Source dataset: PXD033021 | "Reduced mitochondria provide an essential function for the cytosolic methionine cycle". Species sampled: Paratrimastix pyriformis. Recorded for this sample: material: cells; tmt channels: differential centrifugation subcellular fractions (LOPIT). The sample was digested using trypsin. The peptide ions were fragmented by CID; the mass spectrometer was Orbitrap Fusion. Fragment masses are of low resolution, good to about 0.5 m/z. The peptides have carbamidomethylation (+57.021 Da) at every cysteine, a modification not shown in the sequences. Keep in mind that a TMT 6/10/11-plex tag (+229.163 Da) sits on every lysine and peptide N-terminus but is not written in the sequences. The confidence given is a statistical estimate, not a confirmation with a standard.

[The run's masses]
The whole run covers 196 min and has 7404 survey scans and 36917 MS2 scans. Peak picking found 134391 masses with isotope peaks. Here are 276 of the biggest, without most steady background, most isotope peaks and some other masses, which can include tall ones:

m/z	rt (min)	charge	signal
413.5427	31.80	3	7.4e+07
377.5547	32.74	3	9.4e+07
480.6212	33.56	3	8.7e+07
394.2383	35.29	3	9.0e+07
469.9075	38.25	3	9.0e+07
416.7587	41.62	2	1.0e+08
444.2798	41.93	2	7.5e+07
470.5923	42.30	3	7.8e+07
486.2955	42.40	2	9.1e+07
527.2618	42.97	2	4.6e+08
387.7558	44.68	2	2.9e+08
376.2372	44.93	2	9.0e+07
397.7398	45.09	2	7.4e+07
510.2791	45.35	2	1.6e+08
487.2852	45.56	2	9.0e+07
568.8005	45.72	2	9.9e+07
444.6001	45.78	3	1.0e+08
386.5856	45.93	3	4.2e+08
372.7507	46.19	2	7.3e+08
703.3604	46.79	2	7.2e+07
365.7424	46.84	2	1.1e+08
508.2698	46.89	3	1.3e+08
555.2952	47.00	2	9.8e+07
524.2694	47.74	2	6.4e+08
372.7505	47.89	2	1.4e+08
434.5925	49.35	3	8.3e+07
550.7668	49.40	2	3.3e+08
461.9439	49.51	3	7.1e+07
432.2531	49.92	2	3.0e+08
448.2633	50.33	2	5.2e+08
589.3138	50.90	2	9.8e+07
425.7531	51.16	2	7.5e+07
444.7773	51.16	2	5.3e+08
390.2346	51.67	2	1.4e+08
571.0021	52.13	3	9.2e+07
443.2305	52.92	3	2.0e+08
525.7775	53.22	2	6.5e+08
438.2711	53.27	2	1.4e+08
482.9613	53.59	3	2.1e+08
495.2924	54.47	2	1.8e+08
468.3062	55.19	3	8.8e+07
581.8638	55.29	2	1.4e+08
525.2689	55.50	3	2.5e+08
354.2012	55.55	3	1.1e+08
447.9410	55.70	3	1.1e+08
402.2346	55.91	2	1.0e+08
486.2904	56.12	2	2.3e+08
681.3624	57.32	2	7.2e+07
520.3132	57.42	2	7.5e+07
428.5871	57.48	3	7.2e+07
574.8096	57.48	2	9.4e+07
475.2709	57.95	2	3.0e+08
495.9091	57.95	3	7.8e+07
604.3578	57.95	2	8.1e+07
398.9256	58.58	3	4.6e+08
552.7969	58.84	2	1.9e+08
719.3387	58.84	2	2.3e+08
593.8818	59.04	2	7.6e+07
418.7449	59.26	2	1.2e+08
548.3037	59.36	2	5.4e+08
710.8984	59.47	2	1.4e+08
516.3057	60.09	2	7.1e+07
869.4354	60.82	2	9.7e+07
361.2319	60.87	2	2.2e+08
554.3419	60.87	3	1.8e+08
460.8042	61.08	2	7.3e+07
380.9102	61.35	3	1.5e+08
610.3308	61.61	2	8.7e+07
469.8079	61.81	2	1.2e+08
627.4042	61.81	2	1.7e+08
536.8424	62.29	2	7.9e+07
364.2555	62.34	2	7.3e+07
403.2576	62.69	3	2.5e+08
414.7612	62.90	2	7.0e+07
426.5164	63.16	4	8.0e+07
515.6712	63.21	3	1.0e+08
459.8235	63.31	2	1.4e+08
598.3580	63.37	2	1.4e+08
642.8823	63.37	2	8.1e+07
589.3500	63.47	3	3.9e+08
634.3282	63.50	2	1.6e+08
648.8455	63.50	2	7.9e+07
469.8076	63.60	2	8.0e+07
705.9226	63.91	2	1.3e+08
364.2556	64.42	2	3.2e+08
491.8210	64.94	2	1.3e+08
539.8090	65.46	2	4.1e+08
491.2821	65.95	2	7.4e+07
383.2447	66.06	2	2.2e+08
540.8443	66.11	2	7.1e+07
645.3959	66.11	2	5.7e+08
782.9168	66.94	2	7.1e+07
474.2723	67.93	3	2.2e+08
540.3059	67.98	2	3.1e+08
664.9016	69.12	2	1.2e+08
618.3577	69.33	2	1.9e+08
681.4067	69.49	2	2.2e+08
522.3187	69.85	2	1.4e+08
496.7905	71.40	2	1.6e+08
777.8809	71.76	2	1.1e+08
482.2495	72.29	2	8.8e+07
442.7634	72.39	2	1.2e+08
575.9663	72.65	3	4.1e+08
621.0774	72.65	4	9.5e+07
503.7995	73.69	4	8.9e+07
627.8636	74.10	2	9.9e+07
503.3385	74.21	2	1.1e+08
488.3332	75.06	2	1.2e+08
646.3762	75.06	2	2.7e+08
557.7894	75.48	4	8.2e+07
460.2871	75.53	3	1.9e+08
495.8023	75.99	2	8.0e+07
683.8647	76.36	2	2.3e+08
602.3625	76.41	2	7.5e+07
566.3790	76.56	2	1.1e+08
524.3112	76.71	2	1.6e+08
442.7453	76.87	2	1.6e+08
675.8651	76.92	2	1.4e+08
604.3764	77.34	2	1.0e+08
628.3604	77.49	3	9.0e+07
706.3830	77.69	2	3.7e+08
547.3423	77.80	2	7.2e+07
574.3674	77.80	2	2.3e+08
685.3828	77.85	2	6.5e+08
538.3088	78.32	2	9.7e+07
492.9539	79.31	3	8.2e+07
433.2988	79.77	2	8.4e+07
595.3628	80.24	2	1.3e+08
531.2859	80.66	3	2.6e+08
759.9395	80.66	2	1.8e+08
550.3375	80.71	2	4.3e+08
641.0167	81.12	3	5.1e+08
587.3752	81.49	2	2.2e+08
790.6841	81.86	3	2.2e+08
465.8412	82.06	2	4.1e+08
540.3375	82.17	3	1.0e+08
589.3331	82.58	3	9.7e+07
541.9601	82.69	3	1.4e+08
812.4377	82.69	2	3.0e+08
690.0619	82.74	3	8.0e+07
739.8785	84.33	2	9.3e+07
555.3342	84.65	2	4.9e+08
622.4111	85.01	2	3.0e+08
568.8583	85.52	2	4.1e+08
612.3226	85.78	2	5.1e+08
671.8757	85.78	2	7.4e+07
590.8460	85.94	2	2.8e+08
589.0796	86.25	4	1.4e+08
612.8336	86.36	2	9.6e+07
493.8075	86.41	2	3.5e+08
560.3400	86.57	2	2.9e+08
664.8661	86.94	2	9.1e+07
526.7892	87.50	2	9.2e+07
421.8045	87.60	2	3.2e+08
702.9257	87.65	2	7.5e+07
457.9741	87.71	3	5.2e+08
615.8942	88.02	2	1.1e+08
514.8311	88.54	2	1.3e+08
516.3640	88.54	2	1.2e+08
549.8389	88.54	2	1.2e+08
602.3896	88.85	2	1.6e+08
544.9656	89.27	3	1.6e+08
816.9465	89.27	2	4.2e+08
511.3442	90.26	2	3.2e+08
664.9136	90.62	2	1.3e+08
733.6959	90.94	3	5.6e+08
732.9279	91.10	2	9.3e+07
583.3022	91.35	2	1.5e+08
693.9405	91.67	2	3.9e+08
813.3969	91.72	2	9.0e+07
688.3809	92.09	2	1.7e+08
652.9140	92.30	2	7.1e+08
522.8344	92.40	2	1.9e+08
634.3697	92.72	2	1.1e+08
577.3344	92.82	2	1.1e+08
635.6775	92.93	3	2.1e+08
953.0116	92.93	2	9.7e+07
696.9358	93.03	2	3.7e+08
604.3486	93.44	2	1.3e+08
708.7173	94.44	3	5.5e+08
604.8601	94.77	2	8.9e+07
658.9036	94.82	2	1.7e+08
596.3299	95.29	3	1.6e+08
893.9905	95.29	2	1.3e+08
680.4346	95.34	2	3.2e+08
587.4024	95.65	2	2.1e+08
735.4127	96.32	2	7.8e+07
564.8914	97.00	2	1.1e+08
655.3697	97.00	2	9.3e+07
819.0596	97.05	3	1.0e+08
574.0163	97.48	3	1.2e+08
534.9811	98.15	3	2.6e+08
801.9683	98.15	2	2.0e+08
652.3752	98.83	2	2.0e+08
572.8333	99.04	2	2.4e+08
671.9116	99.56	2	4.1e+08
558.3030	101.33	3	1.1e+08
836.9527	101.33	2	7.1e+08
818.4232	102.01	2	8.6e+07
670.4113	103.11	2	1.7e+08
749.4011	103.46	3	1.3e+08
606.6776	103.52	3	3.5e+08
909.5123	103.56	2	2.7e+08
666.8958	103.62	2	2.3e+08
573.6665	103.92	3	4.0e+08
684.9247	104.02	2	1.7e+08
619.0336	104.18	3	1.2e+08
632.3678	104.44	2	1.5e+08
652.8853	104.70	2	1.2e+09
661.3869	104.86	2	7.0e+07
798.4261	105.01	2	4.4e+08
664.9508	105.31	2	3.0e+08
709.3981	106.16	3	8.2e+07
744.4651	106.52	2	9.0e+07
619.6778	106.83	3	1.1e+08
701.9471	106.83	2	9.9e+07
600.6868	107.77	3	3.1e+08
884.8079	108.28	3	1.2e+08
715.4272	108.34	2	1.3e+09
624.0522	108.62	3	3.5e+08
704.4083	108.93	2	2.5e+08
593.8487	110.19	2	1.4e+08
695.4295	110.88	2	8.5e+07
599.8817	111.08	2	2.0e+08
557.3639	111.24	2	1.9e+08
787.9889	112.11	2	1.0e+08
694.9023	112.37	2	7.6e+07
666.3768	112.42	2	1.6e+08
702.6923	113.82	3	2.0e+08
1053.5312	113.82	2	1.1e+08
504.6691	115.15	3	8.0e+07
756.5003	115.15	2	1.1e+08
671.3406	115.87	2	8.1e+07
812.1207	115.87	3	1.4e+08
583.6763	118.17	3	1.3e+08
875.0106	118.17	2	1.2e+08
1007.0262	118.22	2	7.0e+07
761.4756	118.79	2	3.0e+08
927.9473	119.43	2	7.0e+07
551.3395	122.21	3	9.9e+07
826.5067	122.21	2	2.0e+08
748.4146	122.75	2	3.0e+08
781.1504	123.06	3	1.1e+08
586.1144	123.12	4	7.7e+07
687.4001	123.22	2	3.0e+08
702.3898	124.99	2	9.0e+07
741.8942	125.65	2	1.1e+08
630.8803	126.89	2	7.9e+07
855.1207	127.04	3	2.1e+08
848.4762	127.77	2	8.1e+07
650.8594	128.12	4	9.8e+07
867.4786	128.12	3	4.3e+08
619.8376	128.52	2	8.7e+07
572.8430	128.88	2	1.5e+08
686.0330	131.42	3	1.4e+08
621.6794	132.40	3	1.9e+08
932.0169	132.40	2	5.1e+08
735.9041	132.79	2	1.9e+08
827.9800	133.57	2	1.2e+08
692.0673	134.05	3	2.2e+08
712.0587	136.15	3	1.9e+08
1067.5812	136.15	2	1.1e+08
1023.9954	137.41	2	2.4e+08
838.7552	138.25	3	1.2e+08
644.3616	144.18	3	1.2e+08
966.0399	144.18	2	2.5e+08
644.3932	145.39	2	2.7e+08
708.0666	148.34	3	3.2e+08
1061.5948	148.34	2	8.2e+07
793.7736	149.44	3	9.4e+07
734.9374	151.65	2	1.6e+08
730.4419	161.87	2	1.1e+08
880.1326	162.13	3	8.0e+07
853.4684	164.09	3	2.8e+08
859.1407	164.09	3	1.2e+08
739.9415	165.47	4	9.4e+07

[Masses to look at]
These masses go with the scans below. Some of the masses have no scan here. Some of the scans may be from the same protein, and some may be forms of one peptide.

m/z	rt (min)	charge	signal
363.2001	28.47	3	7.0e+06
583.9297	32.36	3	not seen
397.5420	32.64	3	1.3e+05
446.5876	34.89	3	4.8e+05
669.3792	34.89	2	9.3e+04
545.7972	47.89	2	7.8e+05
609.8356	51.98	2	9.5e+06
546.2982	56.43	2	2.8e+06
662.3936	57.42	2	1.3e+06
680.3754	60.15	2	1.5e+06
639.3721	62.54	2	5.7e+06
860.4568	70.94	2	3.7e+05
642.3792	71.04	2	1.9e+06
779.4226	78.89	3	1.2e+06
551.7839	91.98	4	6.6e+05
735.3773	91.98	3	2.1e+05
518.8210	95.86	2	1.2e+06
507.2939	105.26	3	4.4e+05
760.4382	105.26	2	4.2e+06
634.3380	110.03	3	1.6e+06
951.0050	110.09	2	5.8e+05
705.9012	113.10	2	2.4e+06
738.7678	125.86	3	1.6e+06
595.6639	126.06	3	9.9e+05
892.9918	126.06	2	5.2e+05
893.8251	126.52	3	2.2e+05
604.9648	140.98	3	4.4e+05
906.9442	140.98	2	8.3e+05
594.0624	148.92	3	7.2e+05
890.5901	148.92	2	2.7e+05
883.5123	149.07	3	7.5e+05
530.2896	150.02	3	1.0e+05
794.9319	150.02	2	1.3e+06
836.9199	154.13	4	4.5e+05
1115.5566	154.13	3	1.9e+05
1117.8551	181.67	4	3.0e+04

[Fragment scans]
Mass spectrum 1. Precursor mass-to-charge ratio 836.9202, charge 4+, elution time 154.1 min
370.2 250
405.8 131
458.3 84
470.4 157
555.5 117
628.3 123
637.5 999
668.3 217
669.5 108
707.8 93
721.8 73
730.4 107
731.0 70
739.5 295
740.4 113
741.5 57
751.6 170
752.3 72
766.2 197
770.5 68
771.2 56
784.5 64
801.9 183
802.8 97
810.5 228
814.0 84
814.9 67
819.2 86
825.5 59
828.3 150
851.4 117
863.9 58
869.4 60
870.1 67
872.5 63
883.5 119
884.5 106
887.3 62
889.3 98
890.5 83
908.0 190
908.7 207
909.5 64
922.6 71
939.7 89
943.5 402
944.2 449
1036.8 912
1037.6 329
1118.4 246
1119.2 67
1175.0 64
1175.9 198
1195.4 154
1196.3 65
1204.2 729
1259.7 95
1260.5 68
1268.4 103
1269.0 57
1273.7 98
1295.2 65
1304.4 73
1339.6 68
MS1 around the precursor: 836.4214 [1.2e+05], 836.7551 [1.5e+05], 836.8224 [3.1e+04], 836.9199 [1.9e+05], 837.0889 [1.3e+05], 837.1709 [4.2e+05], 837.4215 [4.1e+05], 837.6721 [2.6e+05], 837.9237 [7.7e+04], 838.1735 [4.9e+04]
ID: IDPLAAEGNYWALVTFVHNDPNPQYDR (prob. 0.99)
Ions assigned: {"b5++": 370.2, "b6++": 405.8, "b2": 458.3, "b7++": 470.4, "b10++": 637.5, "b4": 668.3, "b4 isotope": 669.5, "b5": 739.5, "b5 isotope": 740.4, "y12++": 751.6, "y13++": 801.9, "b6": 810.5, "y14++": 851.4, "y22+++": 869.4, "y7": 889.3, "y15++": 908.0, "b15++": 922.6, "y16++": 943.5, "y17++ or b17-H2O++": 1036.8, "y9": 1118.4, "y9 isotope": 1119.2, "y19++": 1175.0, "y21++ or b21-H2O++": 1268.4, "b10": 1273.7, "y23++": 1339.6}

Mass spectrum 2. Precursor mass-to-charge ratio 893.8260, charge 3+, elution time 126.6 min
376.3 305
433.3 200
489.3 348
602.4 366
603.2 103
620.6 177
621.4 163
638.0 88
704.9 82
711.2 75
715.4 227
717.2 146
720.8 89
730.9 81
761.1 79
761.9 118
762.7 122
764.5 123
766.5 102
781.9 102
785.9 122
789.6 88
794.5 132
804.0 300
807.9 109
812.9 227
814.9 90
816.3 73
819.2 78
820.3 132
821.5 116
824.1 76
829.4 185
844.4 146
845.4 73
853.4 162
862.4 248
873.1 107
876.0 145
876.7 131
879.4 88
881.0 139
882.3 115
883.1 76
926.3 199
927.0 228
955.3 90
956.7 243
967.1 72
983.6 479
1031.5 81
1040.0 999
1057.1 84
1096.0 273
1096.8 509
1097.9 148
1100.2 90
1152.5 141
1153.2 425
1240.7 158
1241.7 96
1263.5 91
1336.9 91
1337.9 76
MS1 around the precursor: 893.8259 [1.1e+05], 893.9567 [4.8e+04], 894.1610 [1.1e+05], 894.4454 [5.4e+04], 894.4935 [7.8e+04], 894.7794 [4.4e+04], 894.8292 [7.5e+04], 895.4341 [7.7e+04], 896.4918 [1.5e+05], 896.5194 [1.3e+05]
ID: IQSHEEGDDPDATVQLLILK (prob. 0.99)
Ions assigned: {"y1": 376.3, "y2": 489.3, "y3": 602.4, "y3 isotope": 603.2, "y4": 715.4, "y11++": 720.8, "b12++": 762.7, "b13-H2O++": 804.0, "b13++": 812.9, "b14-H2O++": 853.4, "b14++": 862.4, "b15++": 926.3, "y6": 956.7, "b17++": 1040.0, "b18++ or y18-H2O++": 1096.0, "b19++": 1152.5, "b9": 1240.7, "b9 isotope": 1241.7}

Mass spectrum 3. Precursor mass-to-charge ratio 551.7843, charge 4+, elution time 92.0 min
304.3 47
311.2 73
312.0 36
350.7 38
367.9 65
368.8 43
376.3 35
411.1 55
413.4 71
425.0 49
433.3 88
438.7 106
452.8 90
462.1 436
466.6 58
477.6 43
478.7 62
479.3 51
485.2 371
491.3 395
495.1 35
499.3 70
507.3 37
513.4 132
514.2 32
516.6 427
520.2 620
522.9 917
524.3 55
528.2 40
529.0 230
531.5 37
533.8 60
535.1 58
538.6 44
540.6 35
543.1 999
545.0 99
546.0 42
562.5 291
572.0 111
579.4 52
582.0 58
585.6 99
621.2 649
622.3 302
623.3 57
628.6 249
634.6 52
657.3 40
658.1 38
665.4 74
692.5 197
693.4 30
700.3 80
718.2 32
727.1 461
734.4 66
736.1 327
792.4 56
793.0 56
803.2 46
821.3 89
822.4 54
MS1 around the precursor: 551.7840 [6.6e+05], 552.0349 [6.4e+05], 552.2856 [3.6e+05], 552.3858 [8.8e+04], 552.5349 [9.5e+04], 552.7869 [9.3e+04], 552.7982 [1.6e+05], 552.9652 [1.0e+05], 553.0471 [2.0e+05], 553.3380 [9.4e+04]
ID: RDEHLFDLQSITSEER (prob. 0.85)
Ions assigned: {"y2": 304.3, "y3": 433.3, "b9+++": 462.1, "b10+++": 491.3, "y4": 520.2, "b7++": 572.0, "y5": 621.2, "y5 isotope": 622.3, "b9++": 692.5, "y6": 734.4, "b10++": 736.1, "y7": 821.3, "y7 isotope": 822.4}

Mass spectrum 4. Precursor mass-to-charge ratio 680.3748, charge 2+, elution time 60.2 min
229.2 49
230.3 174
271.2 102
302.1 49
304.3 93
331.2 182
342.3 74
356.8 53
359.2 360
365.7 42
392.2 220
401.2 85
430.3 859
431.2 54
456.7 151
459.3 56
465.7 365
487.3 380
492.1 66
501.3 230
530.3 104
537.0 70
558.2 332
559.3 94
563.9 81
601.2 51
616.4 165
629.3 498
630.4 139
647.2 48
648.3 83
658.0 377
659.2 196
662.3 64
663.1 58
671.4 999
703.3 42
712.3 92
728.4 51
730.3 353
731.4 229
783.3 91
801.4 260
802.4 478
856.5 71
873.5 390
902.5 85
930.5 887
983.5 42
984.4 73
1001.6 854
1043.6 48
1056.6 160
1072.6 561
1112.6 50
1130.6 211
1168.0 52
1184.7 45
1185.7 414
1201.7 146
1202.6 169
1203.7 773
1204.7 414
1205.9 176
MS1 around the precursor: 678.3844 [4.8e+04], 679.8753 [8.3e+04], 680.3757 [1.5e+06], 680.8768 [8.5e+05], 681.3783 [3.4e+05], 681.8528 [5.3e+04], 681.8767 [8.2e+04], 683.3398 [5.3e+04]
ID: EQAATAEAALR (prob. 0.99)
Ions assigned: {"y2-NH3 or y5-H2O++": 271.2, "a1": 331.2, "y3-NH3": 342.3, "y3 or b1": 359.2, "y4": 430.3, "y4 isotope": 431.2, "a2": 459.3, "b2": 487.3, "y10++": 501.3, "a3": 530.3, "b3": 558.2, "y5": 559.3, "b4": 629.3, "precursor-H2O++": 671.4, "b5-H2O": 712.3, "b5": 730.3, "y7": 731.4, "b6-H2O": 783.3, "b6": 801.4, "y8": 802.4, "y9-NH3": 856.5, "y9": 873.5, "a7": 902.5, "b7": 930.5, "y10": 1001.6, "b9": 1072.6, "b10": 1185.7}

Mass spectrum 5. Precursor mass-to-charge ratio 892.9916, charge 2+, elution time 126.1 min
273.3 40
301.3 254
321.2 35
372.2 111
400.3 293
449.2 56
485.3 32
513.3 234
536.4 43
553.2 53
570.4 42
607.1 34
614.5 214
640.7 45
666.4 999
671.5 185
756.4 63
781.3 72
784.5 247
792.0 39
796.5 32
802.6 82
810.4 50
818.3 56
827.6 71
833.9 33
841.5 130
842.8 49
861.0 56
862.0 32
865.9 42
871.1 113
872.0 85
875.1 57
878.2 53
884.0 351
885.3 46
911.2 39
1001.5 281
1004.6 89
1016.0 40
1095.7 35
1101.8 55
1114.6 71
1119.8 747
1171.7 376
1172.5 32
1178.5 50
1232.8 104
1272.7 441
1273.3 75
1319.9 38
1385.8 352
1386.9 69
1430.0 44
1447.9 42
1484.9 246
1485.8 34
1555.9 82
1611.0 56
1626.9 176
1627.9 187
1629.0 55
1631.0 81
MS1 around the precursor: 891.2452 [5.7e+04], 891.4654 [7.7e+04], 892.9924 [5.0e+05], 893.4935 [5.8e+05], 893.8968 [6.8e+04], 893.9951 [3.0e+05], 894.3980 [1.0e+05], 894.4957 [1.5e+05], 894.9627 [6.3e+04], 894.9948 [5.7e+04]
ID: AVLTGLGYDLSQYR (prob. 0.99)
Ions assigned: {"a1": 273.3, "b1": 301.3, "y2-NH3": 321.2, "a2": 372.2, "b2": 400.3, "y3-NH3": 449.2, "a3": 485.3, "b3": 513.3, "y4-NH3": 536.4, "y4": 553.2, "b4": 614.5, "y5": 666.4, "b5": 671.5, "a6": 756.4, "y6": 781.3, "b6": 784.5, "b7": 841.5, "precursor-H2O++": 884.0, "y8": 1001.5, "b8": 1004.6, "b9-H2O": 1101.8, "y9": 1114.6, "b9": 1119.8, "y10": 1171.7, "y10 isotope": 1172.5, "b10": 1232.8, "y11": 1272.7, "b11": 1319.9, "y12": 1385.8, "y12 isotope": 1386.9, "b12-H2O": 1430.0, "b12": 1447.9, "y13": 1484.9, "y13 isotope": 1485.8, "b13": 1611.0}

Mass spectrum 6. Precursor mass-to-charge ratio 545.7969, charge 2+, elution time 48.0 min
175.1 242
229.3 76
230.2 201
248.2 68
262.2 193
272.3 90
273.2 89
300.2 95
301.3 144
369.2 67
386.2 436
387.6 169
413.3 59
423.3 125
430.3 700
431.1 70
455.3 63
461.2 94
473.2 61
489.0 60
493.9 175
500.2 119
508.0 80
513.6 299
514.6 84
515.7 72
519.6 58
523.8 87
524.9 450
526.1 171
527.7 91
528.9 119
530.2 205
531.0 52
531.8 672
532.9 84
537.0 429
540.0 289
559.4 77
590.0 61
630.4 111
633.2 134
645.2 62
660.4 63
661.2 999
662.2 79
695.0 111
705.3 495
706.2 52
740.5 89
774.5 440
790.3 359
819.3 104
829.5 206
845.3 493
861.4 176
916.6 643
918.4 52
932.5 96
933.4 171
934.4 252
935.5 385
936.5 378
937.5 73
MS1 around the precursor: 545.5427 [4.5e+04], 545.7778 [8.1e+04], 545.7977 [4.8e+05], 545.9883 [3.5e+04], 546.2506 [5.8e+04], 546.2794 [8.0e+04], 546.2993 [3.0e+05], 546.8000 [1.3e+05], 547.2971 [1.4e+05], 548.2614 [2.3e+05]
ID: ACAEIAAR (prob. 0.99)
Ions assigned: {"y1": 175.1, "y3-NH3": 300.2, "b1": 301.3, "y4-NH3": 413.3, "y4": 430.3, "b2": 461.2, "precursor-H2O++": 537.0, "y5": 559.4, "y6": 630.4, "b4": 661.2, "b4 isotope": 662.2, "b5": 774.5, "y7": 790.3, "b6": 845.3, "b7": 916.6}

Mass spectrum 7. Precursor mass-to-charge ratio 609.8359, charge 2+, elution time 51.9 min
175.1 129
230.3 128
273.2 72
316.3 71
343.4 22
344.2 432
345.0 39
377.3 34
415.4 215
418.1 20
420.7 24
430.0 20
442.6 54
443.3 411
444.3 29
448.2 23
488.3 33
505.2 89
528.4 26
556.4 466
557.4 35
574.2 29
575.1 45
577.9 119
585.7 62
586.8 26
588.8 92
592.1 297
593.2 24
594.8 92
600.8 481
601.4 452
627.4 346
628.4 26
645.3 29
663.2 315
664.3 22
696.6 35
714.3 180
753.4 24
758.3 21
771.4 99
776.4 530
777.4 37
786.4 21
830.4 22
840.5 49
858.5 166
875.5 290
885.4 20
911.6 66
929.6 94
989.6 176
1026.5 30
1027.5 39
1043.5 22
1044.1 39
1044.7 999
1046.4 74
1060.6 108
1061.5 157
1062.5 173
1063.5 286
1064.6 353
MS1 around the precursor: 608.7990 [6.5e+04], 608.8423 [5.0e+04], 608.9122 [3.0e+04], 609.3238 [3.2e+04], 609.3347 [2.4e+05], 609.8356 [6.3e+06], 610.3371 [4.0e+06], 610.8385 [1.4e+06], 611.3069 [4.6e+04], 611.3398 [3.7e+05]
ID: NVLASGSADR (prob. 0.99)
Ions assigned: {"y1": 175.1, "y2-NH3": 273.2, "a1": 316.3, "b1": 344.2, "a2": 415.4, "b2": 443.3, "b2 isotope": 444.3, "y4": 448.2, "y5-NH3": 488.3, "y5": 505.2, "a3": 528.4, "b3": 556.4, "b3 isotope": 557.4, "y6-H2O": 574.2, "y6-NH3": 575.1, "precursor-H2O++": 600.8, "b4": 627.4, "b4 isotope": 628.4, "y7-H2O": 645.3, "y7": 663.2, "y7 isotope": 664.3, "b5": 714.3, "b6-H2O": 753.4, "y8-H2O": 758.3, "b6": 771.4, "y8": 776.4, "y8 isotope": 777.4, "b7-H2O": 840.5, "b7": 858.5, "y9": 875.5, "b8-H2O": 911.6, "b8": 929.6, "b9-H2O": 1026.5, "b9-NH3": 1027.5, "b9": 1044.7}

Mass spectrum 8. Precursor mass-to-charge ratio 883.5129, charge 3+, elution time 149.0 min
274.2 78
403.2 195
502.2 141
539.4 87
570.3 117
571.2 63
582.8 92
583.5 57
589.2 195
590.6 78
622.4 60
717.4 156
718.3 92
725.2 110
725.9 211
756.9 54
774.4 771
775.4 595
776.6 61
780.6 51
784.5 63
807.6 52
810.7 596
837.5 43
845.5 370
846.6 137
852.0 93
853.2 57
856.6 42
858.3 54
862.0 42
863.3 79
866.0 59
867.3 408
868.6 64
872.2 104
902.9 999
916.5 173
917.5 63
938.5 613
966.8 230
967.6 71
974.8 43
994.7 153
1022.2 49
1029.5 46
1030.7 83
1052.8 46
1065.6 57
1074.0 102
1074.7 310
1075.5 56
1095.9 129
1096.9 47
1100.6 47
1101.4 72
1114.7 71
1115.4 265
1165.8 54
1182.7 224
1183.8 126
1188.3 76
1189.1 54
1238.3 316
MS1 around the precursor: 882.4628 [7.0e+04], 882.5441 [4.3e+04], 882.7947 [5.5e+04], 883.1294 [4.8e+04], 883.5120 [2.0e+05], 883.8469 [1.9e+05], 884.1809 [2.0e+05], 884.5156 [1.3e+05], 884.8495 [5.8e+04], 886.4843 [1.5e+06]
ID: ATPAPLTLTSPAVVALAAGQSVEVR (prob. 0.99)
Ions assigned: {"y2": 274.2, "y3": 403.2, "y4": 502.2, "b4": 570.3, "y5": 589.2, "y6": 717.4, "y6 isotope": 718.3, "y15-H2O++ or b13++": 725.2, "y7": 774.4, "b6": 780.6, "b15++": 810.7, "y8": 845.5, "y8 isotope": 846.6, "b16++": 867.3, "b17++": 902.9, "y9": 916.5, "y9 isotope": 917.5, "b18++": 938.5, "b19++": 966.8, "b8": 994.7, "y10": 1029.5, "b20++": 1030.7, "b21++": 1074.0, "b9": 1095.9, "b9 isotope": 1096.9, "y11": 1100.6, "b22-H2O++": 1114.7, "b10": 1182.7, "b10 isotope": 1183.8, "b23++": 1188.3}

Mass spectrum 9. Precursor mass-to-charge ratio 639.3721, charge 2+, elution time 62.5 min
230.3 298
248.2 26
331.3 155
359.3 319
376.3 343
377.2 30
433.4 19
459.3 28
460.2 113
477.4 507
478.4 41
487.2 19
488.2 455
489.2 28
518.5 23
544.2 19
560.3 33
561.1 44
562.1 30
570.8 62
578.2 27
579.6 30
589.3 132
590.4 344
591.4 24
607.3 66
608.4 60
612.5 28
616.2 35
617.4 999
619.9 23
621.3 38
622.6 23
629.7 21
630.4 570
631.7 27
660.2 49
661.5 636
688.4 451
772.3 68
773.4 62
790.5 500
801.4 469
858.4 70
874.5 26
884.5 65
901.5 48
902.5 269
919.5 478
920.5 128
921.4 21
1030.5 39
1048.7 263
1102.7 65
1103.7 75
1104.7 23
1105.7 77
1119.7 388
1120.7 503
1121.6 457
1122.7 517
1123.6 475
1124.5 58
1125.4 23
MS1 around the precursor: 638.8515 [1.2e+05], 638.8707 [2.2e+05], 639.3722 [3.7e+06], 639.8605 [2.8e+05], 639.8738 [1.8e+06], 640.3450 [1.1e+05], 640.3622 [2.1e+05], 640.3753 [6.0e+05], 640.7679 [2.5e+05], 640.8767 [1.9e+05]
ID: EEEALTK (prob. 0.99)
Ions assigned: {"a1": 331.3, "b1": 359.3, "y1": 376.3, "y1 isotope": 377.2, "y2-H2O": 459.3, "a2 or y6++": 460.2, "y2": 477.4, "y2 isotope": 478.4, "b2": 488.2, "b2 isotope": 489.2, "a3": 589.3, "y3": 590.4, "y3 isotope": 591.4, "b3": 617.4, "precursor-H2O++": 630.4, "y4": 661.5, "b4": 688.4, "y5": 790.5, "b5": 801.4, "a6": 874.5, "b6-H2O": 884.5, "y6-H2O": 901.5, "b6": 902.5, "y6": 919.5, "y6 isotope": 920.5}

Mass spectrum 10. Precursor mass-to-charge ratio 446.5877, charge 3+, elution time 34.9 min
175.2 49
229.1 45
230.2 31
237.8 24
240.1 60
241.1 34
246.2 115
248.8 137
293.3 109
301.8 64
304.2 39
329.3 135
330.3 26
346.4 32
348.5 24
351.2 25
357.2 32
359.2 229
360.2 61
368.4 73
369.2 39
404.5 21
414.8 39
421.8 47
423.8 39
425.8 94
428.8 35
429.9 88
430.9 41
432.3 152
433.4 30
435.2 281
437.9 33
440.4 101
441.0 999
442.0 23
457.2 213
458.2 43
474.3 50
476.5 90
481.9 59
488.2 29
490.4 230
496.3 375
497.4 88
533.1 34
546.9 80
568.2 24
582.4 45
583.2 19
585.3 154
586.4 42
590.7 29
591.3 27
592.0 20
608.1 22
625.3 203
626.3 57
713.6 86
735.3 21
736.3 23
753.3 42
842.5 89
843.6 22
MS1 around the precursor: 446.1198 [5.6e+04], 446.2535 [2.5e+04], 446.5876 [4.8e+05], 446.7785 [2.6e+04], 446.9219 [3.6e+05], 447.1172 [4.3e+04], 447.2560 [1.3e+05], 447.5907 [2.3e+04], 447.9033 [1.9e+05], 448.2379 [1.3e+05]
ID: VQQQEHIAR (prob. 0.99)
Ions assigned: {"y1": 175.2, "y2": 246.2, "y4++": 248.8, "b3++": 293.3, "b1": 329.3, "y3": 359.2, "y3 isotope": 360.2, "y7-H2O++": 432.3, "b2-NH3": 440.4, "b2": 457.2, "b2 isotope": 458.2, "b6++": 490.4, "y4": 496.3, "y4 isotope": 497.4, "b7++": 546.9, "b8++": 582.4, "b3": 585.3, "b3 isotope": 586.4, "y5": 625.3, "y5 isotope": 626.3, "b4": 713.6, "y6": 753.3, "b5": 842.5, "b5 isotope": 843.6}

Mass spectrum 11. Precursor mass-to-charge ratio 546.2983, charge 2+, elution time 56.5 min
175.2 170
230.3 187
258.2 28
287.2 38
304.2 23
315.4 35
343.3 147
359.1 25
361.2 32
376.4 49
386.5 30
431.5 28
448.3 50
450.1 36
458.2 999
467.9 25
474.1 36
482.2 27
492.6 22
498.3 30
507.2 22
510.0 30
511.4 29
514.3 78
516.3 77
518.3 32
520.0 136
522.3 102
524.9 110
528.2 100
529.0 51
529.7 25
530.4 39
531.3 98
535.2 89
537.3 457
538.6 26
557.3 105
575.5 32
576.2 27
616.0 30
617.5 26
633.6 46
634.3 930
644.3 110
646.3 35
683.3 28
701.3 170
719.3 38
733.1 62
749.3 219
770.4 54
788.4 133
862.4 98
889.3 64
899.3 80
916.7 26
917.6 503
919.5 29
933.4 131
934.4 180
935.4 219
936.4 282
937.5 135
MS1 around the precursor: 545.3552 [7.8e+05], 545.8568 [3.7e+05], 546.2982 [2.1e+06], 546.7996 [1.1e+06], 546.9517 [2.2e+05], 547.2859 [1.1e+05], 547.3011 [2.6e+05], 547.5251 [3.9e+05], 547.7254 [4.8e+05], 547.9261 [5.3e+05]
ID: LDVSGSER (prob. 0.99)
Ions assigned: {"y1": 175.2, "y2-NH3": 287.2, "y2": 304.2, "a1": 315.4, "b1": 343.3, "y4": 448.3, "b2": 458.2, "y5-NH3": 518.3, "y5": 535.2, "precursor-H2O++": 537.3, "b3": 557.3, "y6": 634.3, "b4": 644.3, "b5": 701.3, "y7": 749.3, "b6-H2O": 770.4, "b6": 788.4, "b7": 917.6}

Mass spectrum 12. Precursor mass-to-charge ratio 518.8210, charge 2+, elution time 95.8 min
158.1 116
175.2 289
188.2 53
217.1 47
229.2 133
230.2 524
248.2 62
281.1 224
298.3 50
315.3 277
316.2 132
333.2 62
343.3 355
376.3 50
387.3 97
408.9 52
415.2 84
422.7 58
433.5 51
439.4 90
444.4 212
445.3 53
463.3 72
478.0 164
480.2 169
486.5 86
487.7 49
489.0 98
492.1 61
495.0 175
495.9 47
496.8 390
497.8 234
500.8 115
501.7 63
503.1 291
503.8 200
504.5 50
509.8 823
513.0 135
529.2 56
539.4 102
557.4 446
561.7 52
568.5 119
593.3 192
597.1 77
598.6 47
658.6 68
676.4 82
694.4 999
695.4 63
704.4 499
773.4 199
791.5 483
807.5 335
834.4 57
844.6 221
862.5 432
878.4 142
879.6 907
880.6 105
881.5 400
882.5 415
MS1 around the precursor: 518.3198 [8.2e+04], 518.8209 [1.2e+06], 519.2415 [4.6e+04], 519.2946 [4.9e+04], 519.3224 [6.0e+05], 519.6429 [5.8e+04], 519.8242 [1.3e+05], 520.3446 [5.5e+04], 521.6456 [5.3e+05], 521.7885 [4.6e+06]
ID: none found

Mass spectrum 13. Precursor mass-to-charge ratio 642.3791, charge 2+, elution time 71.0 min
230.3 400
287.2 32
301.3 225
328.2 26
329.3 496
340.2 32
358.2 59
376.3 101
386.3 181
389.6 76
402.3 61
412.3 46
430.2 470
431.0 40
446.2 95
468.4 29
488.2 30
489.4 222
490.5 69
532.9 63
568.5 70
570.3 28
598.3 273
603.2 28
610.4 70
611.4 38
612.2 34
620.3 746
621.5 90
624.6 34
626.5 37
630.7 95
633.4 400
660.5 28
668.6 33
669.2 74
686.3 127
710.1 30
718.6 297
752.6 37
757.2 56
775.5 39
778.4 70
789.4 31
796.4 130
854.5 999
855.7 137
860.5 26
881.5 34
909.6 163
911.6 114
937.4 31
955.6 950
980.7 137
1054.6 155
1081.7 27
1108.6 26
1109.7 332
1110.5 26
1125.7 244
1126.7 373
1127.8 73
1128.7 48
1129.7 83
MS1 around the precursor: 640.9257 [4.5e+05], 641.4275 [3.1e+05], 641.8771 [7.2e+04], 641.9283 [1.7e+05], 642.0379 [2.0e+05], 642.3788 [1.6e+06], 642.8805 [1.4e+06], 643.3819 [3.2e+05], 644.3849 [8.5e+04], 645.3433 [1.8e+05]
ID: VTPAPTLAER (prob. 0.99)
Ions assigned: {"y2-NH3": 287.2, "a1": 301.3, "b1": 329.3, "y3-NH3": 358.2, "a2": 402.3, "b2-H2O": 412.3, "b2": 430.2, "y4": 488.2, "a4": 570.3, "b4": 598.3, "precursor-H2O++": 633.4, "y6": 686.3, "b6-H2O": 778.4, "b6": 796.4, "y8": 854.5, "a7": 881.5, "b7": 909.6, "y9-H2O": 937.4, "y9": 955.6, "b8": 980.7, "a9": 1081.7, "b9": 1109.7, "b9 isotope": 1110.5}

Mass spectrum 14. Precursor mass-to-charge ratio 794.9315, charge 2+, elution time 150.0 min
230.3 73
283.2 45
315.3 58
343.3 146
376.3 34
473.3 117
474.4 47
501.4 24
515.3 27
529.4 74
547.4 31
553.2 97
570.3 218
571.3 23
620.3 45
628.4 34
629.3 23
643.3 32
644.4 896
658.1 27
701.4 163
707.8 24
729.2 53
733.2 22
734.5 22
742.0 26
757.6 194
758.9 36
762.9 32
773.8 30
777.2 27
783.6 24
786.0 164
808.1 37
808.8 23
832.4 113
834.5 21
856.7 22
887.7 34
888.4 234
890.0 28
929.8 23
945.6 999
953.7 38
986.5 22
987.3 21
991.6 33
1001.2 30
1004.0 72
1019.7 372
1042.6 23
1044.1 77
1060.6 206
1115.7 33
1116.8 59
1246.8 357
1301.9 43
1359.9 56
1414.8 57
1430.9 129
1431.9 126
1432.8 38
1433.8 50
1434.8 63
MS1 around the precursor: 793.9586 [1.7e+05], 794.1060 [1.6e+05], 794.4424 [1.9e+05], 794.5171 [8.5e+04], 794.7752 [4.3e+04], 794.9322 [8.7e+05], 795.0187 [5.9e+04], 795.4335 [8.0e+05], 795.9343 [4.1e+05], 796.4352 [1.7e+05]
ID: LWDLMMPGQLR (prob. 0.99)
Ions assigned: {"a1": 315.3, "b1": 343.3, "y4": 473.3, "y4 isotope": 474.4, "a2": 501.4, "b2": 529.4, "y5-NH3": 553.2, "y5": 570.3, "y5 isotope": 571.3, "b3": 644.4, "y6": 701.4, "b4": 757.6, "precursor-H2O++": 786.0, "y7": 832.4, "b5": 888.4, "y8": 945.6, "a6": 991.6, "b6": 1019.7, "y9-H2O": 1042.6, "y9": 1060.6, "b7": 1116.8, "y10": 1246.8, "b9": 1301.9, "b10": 1414.8}

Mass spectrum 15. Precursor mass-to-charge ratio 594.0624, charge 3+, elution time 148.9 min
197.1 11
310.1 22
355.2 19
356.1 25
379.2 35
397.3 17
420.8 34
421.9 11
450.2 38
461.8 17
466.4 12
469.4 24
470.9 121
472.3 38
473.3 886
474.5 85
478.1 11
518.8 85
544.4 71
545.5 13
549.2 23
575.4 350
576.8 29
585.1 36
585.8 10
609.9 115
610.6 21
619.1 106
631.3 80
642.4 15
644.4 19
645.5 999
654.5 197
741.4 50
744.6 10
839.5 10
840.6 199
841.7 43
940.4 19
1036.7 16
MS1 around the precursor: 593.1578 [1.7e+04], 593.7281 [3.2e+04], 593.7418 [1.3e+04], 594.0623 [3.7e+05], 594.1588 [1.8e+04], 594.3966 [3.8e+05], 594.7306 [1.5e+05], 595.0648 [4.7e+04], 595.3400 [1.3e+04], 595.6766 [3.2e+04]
ID: LSVLVVPVLSAPK (prob. 0.99)
Ions assigned: {"b6++": 420.8, "b7++": 469.4, "y7++": 470.9, "y2": 473.3, "y2 isotope": 474.5, "b8++": 518.8, "y3": 544.4, "y3 isotope": 545.5, "b9++": 575.4, "b10-H2O++": 609.9, "b10++": 619.1, "y4": 631.3, "b4": 642.4, "b11-H2O++": 645.5, "b11++": 654.5, "b5": 741.4, "b6": 840.6, "b6 isotope": 841.7, "b8": 1036.7}

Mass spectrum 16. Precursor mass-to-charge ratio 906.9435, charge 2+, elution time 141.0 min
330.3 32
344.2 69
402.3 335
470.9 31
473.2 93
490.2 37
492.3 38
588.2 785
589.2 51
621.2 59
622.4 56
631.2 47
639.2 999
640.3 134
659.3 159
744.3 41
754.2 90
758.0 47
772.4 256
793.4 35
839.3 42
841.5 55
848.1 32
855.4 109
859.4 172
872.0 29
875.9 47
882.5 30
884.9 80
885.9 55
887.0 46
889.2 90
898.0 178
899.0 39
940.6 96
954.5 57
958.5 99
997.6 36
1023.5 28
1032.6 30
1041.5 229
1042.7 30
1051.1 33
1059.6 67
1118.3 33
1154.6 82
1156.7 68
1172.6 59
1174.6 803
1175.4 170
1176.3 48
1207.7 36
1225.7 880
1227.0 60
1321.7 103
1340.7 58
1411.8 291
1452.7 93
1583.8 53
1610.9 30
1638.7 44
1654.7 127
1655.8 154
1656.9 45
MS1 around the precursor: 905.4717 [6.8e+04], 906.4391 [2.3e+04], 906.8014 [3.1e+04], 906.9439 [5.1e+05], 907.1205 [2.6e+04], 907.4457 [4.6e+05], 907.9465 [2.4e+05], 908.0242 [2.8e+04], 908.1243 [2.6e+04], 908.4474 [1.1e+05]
ID: GDADALSVTDFMWR (prob. 0.99)
Ions assigned: {"y2-NH3": 344.2, "b2": 402.3, "b3": 473.2, "y3": 492.3, "b4": 588.2, "b4 isotope": 589.2, "y4": 639.2, "y4 isotope": 640.3, "b5": 659.3, "y5": 754.2, "b6": 772.4, "b7-H2O": 841.5, "y6": 855.4, "b7": 859.4, "precursor-H2O++": 898.0, "b8-H2O": 940.6, "y7": 954.5, "b8": 958.5, "y8-H2O": 1023.5, "y8": 1041.5, "b9": 1059.6, "y9": 1154.6, "b10-H2O": 1156.7, "b10": 1174.6, "y10-H2O": 1207.7, "y10": 1225.7, "b11": 1321.7, "y11": 1340.7, "y12": 1411.8, "b12": 1452.7, "a13": 1610.9, "b13": 1638.7}

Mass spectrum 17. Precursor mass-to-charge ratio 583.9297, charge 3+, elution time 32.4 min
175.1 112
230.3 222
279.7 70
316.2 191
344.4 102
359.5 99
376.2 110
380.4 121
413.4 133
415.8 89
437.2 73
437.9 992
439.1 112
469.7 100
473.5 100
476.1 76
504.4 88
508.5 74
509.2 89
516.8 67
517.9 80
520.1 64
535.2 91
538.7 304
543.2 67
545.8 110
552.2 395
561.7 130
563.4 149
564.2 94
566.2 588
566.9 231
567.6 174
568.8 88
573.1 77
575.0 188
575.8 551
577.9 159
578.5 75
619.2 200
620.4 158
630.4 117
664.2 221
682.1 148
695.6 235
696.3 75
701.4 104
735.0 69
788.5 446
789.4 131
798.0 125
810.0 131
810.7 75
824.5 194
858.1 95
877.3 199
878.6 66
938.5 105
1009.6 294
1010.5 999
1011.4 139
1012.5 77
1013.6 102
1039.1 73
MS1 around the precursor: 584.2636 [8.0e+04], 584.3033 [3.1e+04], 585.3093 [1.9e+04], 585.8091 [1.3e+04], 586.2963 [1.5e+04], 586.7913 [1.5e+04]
ID: ERDEDAADEEADR (prob. 0.99)
Ions assigned: {"y1": 175.1, "b4++": 380.4, "b5++": 437.9, "b6++": 473.5, "b7++": 509.2, "b8++": 566.2, "precursor-H2O+++": 577.9, "y5": 619.2, "b3": 630.4, "b10++": 695.6, "y12++": 696.3, "b12++": 788.5}

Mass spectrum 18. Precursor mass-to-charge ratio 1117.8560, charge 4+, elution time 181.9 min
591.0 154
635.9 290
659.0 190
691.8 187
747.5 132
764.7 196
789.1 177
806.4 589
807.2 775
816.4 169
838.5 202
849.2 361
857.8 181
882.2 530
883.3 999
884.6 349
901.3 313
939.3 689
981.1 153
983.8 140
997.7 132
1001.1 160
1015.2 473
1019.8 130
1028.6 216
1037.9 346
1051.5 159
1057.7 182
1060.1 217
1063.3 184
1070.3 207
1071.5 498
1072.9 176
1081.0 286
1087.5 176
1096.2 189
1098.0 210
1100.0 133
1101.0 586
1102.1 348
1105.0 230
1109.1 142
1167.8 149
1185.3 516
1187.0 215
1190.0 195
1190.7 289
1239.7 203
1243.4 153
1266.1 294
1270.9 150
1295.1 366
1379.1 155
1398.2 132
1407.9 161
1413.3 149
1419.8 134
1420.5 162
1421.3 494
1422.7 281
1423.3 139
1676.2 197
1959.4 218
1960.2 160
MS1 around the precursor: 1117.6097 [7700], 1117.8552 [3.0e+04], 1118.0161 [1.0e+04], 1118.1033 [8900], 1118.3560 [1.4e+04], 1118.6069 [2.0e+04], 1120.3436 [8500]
ID: none found

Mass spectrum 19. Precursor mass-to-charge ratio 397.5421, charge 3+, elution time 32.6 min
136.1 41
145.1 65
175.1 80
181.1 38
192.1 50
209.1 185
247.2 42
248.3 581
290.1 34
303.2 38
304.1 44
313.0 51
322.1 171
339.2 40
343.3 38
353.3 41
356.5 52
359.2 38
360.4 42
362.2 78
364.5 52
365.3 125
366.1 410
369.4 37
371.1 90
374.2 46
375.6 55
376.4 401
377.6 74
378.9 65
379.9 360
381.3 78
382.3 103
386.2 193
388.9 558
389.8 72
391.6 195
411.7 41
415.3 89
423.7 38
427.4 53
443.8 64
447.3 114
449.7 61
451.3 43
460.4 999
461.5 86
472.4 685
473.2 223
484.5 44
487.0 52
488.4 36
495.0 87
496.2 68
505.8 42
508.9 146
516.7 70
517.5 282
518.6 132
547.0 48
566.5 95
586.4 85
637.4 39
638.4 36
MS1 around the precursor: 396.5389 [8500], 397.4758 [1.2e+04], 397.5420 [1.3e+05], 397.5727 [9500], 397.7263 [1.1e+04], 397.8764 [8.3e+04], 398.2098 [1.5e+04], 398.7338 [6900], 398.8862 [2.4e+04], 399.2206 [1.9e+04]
ID: no reliable match

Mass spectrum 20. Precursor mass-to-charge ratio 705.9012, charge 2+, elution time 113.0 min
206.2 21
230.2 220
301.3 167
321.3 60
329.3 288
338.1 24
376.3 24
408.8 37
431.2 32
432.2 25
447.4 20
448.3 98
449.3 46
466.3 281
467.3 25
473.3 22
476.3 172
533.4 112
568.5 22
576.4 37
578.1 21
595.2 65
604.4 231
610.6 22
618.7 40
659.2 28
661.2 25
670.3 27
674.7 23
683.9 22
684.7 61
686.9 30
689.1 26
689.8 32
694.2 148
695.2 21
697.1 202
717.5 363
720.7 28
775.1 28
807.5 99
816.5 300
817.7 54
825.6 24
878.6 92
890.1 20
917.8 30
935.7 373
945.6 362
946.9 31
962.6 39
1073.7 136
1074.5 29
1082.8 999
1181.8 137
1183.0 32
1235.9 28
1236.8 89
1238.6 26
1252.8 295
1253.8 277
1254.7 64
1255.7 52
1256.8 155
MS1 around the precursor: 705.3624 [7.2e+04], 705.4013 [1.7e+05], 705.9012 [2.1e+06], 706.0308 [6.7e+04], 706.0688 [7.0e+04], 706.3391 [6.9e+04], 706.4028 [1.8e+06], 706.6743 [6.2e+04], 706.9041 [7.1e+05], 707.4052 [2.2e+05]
ID: VFGALVEQYR (prob. 0.99)
Ions assigned: {"a1": 301.3, "y2-NH3": 321.3, "b1": 329.3, "y2": 338.1, "a2 or y3-H2O": 448.3, "y3": 466.3, "y3 isotope": 467.3, "b2": 476.3, "b3": 533.4, "a4": 576.4, "y4": 595.2, "b4": 604.4, "y5": 694.2, "y5 isotope": 695.2, "precursor-H2O++": 697.1, "b5": 717.5, "y6": 807.5, "b6": 816.5, "y7": 878.6, "y8": 935.7, "b7": 945.6, "b8": 1073.7, "y9": 1082.8, "b9": 1236.8}

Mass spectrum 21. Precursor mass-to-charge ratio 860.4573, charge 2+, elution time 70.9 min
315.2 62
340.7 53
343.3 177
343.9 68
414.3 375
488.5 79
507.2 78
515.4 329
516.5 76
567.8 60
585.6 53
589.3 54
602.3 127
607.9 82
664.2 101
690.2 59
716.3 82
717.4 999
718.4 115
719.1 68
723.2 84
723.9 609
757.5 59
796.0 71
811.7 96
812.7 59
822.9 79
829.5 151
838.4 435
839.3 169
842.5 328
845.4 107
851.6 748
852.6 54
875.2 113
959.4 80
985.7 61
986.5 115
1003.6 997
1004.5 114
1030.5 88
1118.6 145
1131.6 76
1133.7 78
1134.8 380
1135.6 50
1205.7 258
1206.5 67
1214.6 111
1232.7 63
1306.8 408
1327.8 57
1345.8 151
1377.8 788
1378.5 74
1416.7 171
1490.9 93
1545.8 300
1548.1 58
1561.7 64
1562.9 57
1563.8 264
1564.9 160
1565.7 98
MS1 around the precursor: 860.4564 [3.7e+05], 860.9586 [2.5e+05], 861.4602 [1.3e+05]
ID: IATSDQNATTLAER (prob. 0.99)
Ions assigned: {"a1": 315.2, "b1": 343.3, "b2": 414.3, "y4": 488.5, "b3": 515.4, "b3 isotope": 516.5, "y5": 589.3, "b4": 602.3, "b5": 717.4, "b5 isotope": 718.4, "b6": 845.4, "precursor-H2O++": 851.6, "y9-H2O": 985.7, "y9-NH3": 986.5, "y9": 1003.6, "y9 isotope": 1004.5, "b8": 1030.5, "y10": 1118.6, "b9": 1131.6, "y11": 1205.7, "b10-H2O": 1214.6, "b10": 1232.7, "y12": 1306.8, "b11-H2O": 1327.8, "b11": 1345.8, "y13": 1377.8, "b12": 1416.7, "b13": 1545.8}

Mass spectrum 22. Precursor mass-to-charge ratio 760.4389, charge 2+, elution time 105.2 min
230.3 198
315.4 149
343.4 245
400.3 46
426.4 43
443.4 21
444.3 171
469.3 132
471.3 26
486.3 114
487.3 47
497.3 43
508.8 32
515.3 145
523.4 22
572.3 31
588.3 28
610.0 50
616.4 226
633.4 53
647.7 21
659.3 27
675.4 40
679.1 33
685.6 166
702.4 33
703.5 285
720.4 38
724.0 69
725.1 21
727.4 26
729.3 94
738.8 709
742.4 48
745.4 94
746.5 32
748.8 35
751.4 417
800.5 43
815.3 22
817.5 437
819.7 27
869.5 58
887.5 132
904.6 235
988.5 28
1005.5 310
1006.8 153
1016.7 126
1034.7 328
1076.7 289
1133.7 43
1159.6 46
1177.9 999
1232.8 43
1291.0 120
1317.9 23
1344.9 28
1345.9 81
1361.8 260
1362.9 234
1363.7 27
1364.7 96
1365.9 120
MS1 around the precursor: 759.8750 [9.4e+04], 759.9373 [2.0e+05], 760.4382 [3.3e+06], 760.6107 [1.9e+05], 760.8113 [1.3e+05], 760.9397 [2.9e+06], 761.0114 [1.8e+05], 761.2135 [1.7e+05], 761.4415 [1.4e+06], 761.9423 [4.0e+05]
ID: ITATSPSFPTLR (prob. 0.99)
Ions assigned: {"a1": 315.4, "b1": 343.4, "b2-H2O": 426.4, "b2": 444.3, "y4-NH3": 469.3, "y4": 486.3, "b3-H2O": 497.3, "b3": 515.3, "a4": 588.3, "b4": 616.4, "y5": 633.4, "b5-H2O": 685.6, "y6-H2O": 702.4, "b5": 703.5, "y6": 720.4, "precursor-H2O++": 751.4, "y7": 817.5, "b7-H2O": 869.5, "b7": 887.5, "y8": 904.6, "y9-NH3": 988.5, "y9": 1005.5, "b8-H2O": 1016.7, "b8": 1034.7, "y10": 1076.7, "y11-H2O": 1159.6, "y11": 1177.9, "b10": 1232.8, "a11": 1317.9}

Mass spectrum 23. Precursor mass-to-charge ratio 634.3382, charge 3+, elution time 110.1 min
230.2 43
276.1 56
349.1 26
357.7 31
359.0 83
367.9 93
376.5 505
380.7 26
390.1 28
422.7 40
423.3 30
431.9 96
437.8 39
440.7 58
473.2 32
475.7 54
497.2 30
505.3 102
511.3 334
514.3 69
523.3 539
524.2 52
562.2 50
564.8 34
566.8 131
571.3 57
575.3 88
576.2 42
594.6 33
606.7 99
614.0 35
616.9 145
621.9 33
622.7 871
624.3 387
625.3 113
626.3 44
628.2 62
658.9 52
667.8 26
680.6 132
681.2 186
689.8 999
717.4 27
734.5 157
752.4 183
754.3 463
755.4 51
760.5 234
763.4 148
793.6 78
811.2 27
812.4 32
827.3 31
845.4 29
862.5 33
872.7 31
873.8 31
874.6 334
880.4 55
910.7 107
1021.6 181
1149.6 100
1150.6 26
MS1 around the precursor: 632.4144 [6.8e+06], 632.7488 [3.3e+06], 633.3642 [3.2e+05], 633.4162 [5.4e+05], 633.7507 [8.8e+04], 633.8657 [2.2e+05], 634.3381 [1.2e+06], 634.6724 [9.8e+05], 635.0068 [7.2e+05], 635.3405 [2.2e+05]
ID: ACDLANFQQTFK (prob. 0.99)
Ions assigned: {"y1": 376.5, "b6++": 437.8, "y2-H2O or y6-H2O++": 505.3, "b7++": 511.3, "y6++": 514.3, "y2": 523.3, "y2 isotope": 524.2, "y7++": 571.3, "b8++": 575.3, "y8++ or y3-H2O": 606.7, "y3": 624.3, "y3 isotope": 625.3, "b10-H2O++": 681.2, "b10++": 689.8, "y4-H2O": 734.5, "y4": 752.4, "b11-H2O++": 754.3, "b5": 760.5, "b11++": 763.4, "b6": 874.6, "b7": 1021.6, "b8": 1149.6, "b8 isotope": 1150.6}

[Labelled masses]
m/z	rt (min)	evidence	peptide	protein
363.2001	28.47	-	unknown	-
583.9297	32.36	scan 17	ERDEDAADEEADR	RRP15-like protein (A0ABQ8UQ78)
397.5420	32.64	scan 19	unknown	-
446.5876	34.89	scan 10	VQQQEHIAR	E3 ubiquitin protein ligase (A0ABQ8UPF6)
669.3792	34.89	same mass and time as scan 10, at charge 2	VQQQEHIAR	E3 ubiquitin protein ligase (A0ABQ8UPF6)
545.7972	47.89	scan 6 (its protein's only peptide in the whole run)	ACAEIAAR	Zinc finger MYND domain protein (A0ABQ8US60) (rests on one peptide)
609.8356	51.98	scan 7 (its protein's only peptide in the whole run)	NVLASGSADR	Periodic tryptophan protein 1 (A0ABQ8UIM8) (rests on one peptide)
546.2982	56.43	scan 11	LDVSGSER	Leucine-rich repeat-containing protein 16 (A0ABQ8UF81)
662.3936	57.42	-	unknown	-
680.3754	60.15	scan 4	EQAATAEAALR	E3 ubiquitin protein ligase (A0ABQ8UPF6)
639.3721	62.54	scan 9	EEEALTK	Clathrin light chain (A0ABQ8UPM2)
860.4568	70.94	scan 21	IATSDQNATTLAER	E3 ubiquitin protein ligase (A0ABQ8UPF6)
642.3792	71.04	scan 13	VTPAPTLAER	Choice-of-anchor D domain (A0ABQ8URC5)
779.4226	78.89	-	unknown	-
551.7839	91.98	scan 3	RDEHLFDLQSITSEER	Leucine-rich repeat-containing protein 16 (A0ABQ8UF81)
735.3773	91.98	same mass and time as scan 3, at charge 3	RDEHLFDLQSITSEER	Leucine-rich repeat-containing protein 16 (A0ABQ8UF81)
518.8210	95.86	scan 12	unknown	-
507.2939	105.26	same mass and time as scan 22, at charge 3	ITATSPSFPTLR	ELMO domain-containing protein (A0ABQ8UQX8)
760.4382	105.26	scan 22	ITATSPSFPTLR	ELMO domain-containing protein (A0ABQ8UQX8)
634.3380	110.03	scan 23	ACDLANFQQTFK	Clathrin light chain (A0ABQ8UPM2)
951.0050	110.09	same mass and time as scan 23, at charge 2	ACDLANFQQTFK	Clathrin light chain (A0ABQ8UPM2)
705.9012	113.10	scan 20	VFGALVEQYR	ELMO domain-containing protein (A0ABQ8UQX8)
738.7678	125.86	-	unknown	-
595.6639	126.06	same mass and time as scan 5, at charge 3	AVLTGLGYDLSQYR	Choice-of-anchor D domain (A0ABQ8URC5)
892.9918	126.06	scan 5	AVLTGLGYDLSQYR	Choice-of-anchor D domain (A0ABQ8URC5)
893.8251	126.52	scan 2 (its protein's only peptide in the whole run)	IQSHEEGDDPDATVQLLILK	Nucleic acid-binding (A0ABQ8UIN3) (rests on one peptide)
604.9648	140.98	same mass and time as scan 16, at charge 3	GDADALSVTDFMWR	Choice-of-anchor D domain (A0ABQ8URC5)
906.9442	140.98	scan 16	GDADALSVTDFMWR	Choice-of-anchor D domain (A0ABQ8URC5)
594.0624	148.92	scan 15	LSVLVVPVLSAPK	Leucine-rich repeat-containing protein 16 (A0ABQ8UF81)
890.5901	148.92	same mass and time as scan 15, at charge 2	LSVLVVPVLSAPK	Leucine-rich repeat-containing protein 16 (A0ABQ8UF81)
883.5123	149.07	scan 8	ATPAPLTLTSPAVVALAAGQSVEVR	Choice-of-anchor D domain (A0ABQ8URC5)
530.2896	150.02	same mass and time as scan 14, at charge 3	LWDLMMPGQLR	ELMO domain-containing protein (A0ABQ8UQX8)
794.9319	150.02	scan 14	LWDLMMPGQLR	ELMO domain-containing protein (A0ABQ8UQX8)
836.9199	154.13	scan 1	IDPLAAEGNYWALVTFVHNDPNPQYDR	Choice-of-anchor D domain (A0ABQ8URC5)
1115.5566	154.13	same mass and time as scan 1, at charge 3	IDPLAAEGNYWALVTFVHNDPNPQYDR	Choice-of-anchor D domain (A0ABQ8URC5)
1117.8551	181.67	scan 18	unknown	-

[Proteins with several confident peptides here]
- Scans 1, 5, 8, 13 and 16: 5 peptides of Choice-of-anchor D domain (PAPYR_2452, A0ABQ8URC5). These scans cover residues 463-476, 519-532, 1452-1476, 1654-1663 and 1994-2020 of its 2863 residues.
- Scans 3, 11 and 15: 3 peptides of Leucine-rich repeat-containing protein 16 (PAPYR_6474, A0ABQ8UF81). These scans cover residues 65-80, 524-531 and 682-694 of its 1009 residues.
- Scans 4, 10 and 21: 3 peptides of E3 ubiquitin protein ligase (PAPYR_3545, A0ABQ8UPF6). These scans cover residues 572-582 and 826-848 of its 961 residues.
- Scans 9 and 23: 2 peptides of Clathrin light chain (PAPYR_3623, A0ABQ8UPM2). These scans cover residues 92-98 and 112-123 of its 145 residues.
- Scans 14, 20 and 22: 3 peptides of ELMO domain-containing protein (PAPYR_2157, A0ABQ8UQX8). These scans cover residues 73-84, 95-104 and 122-132 of its 156 residues.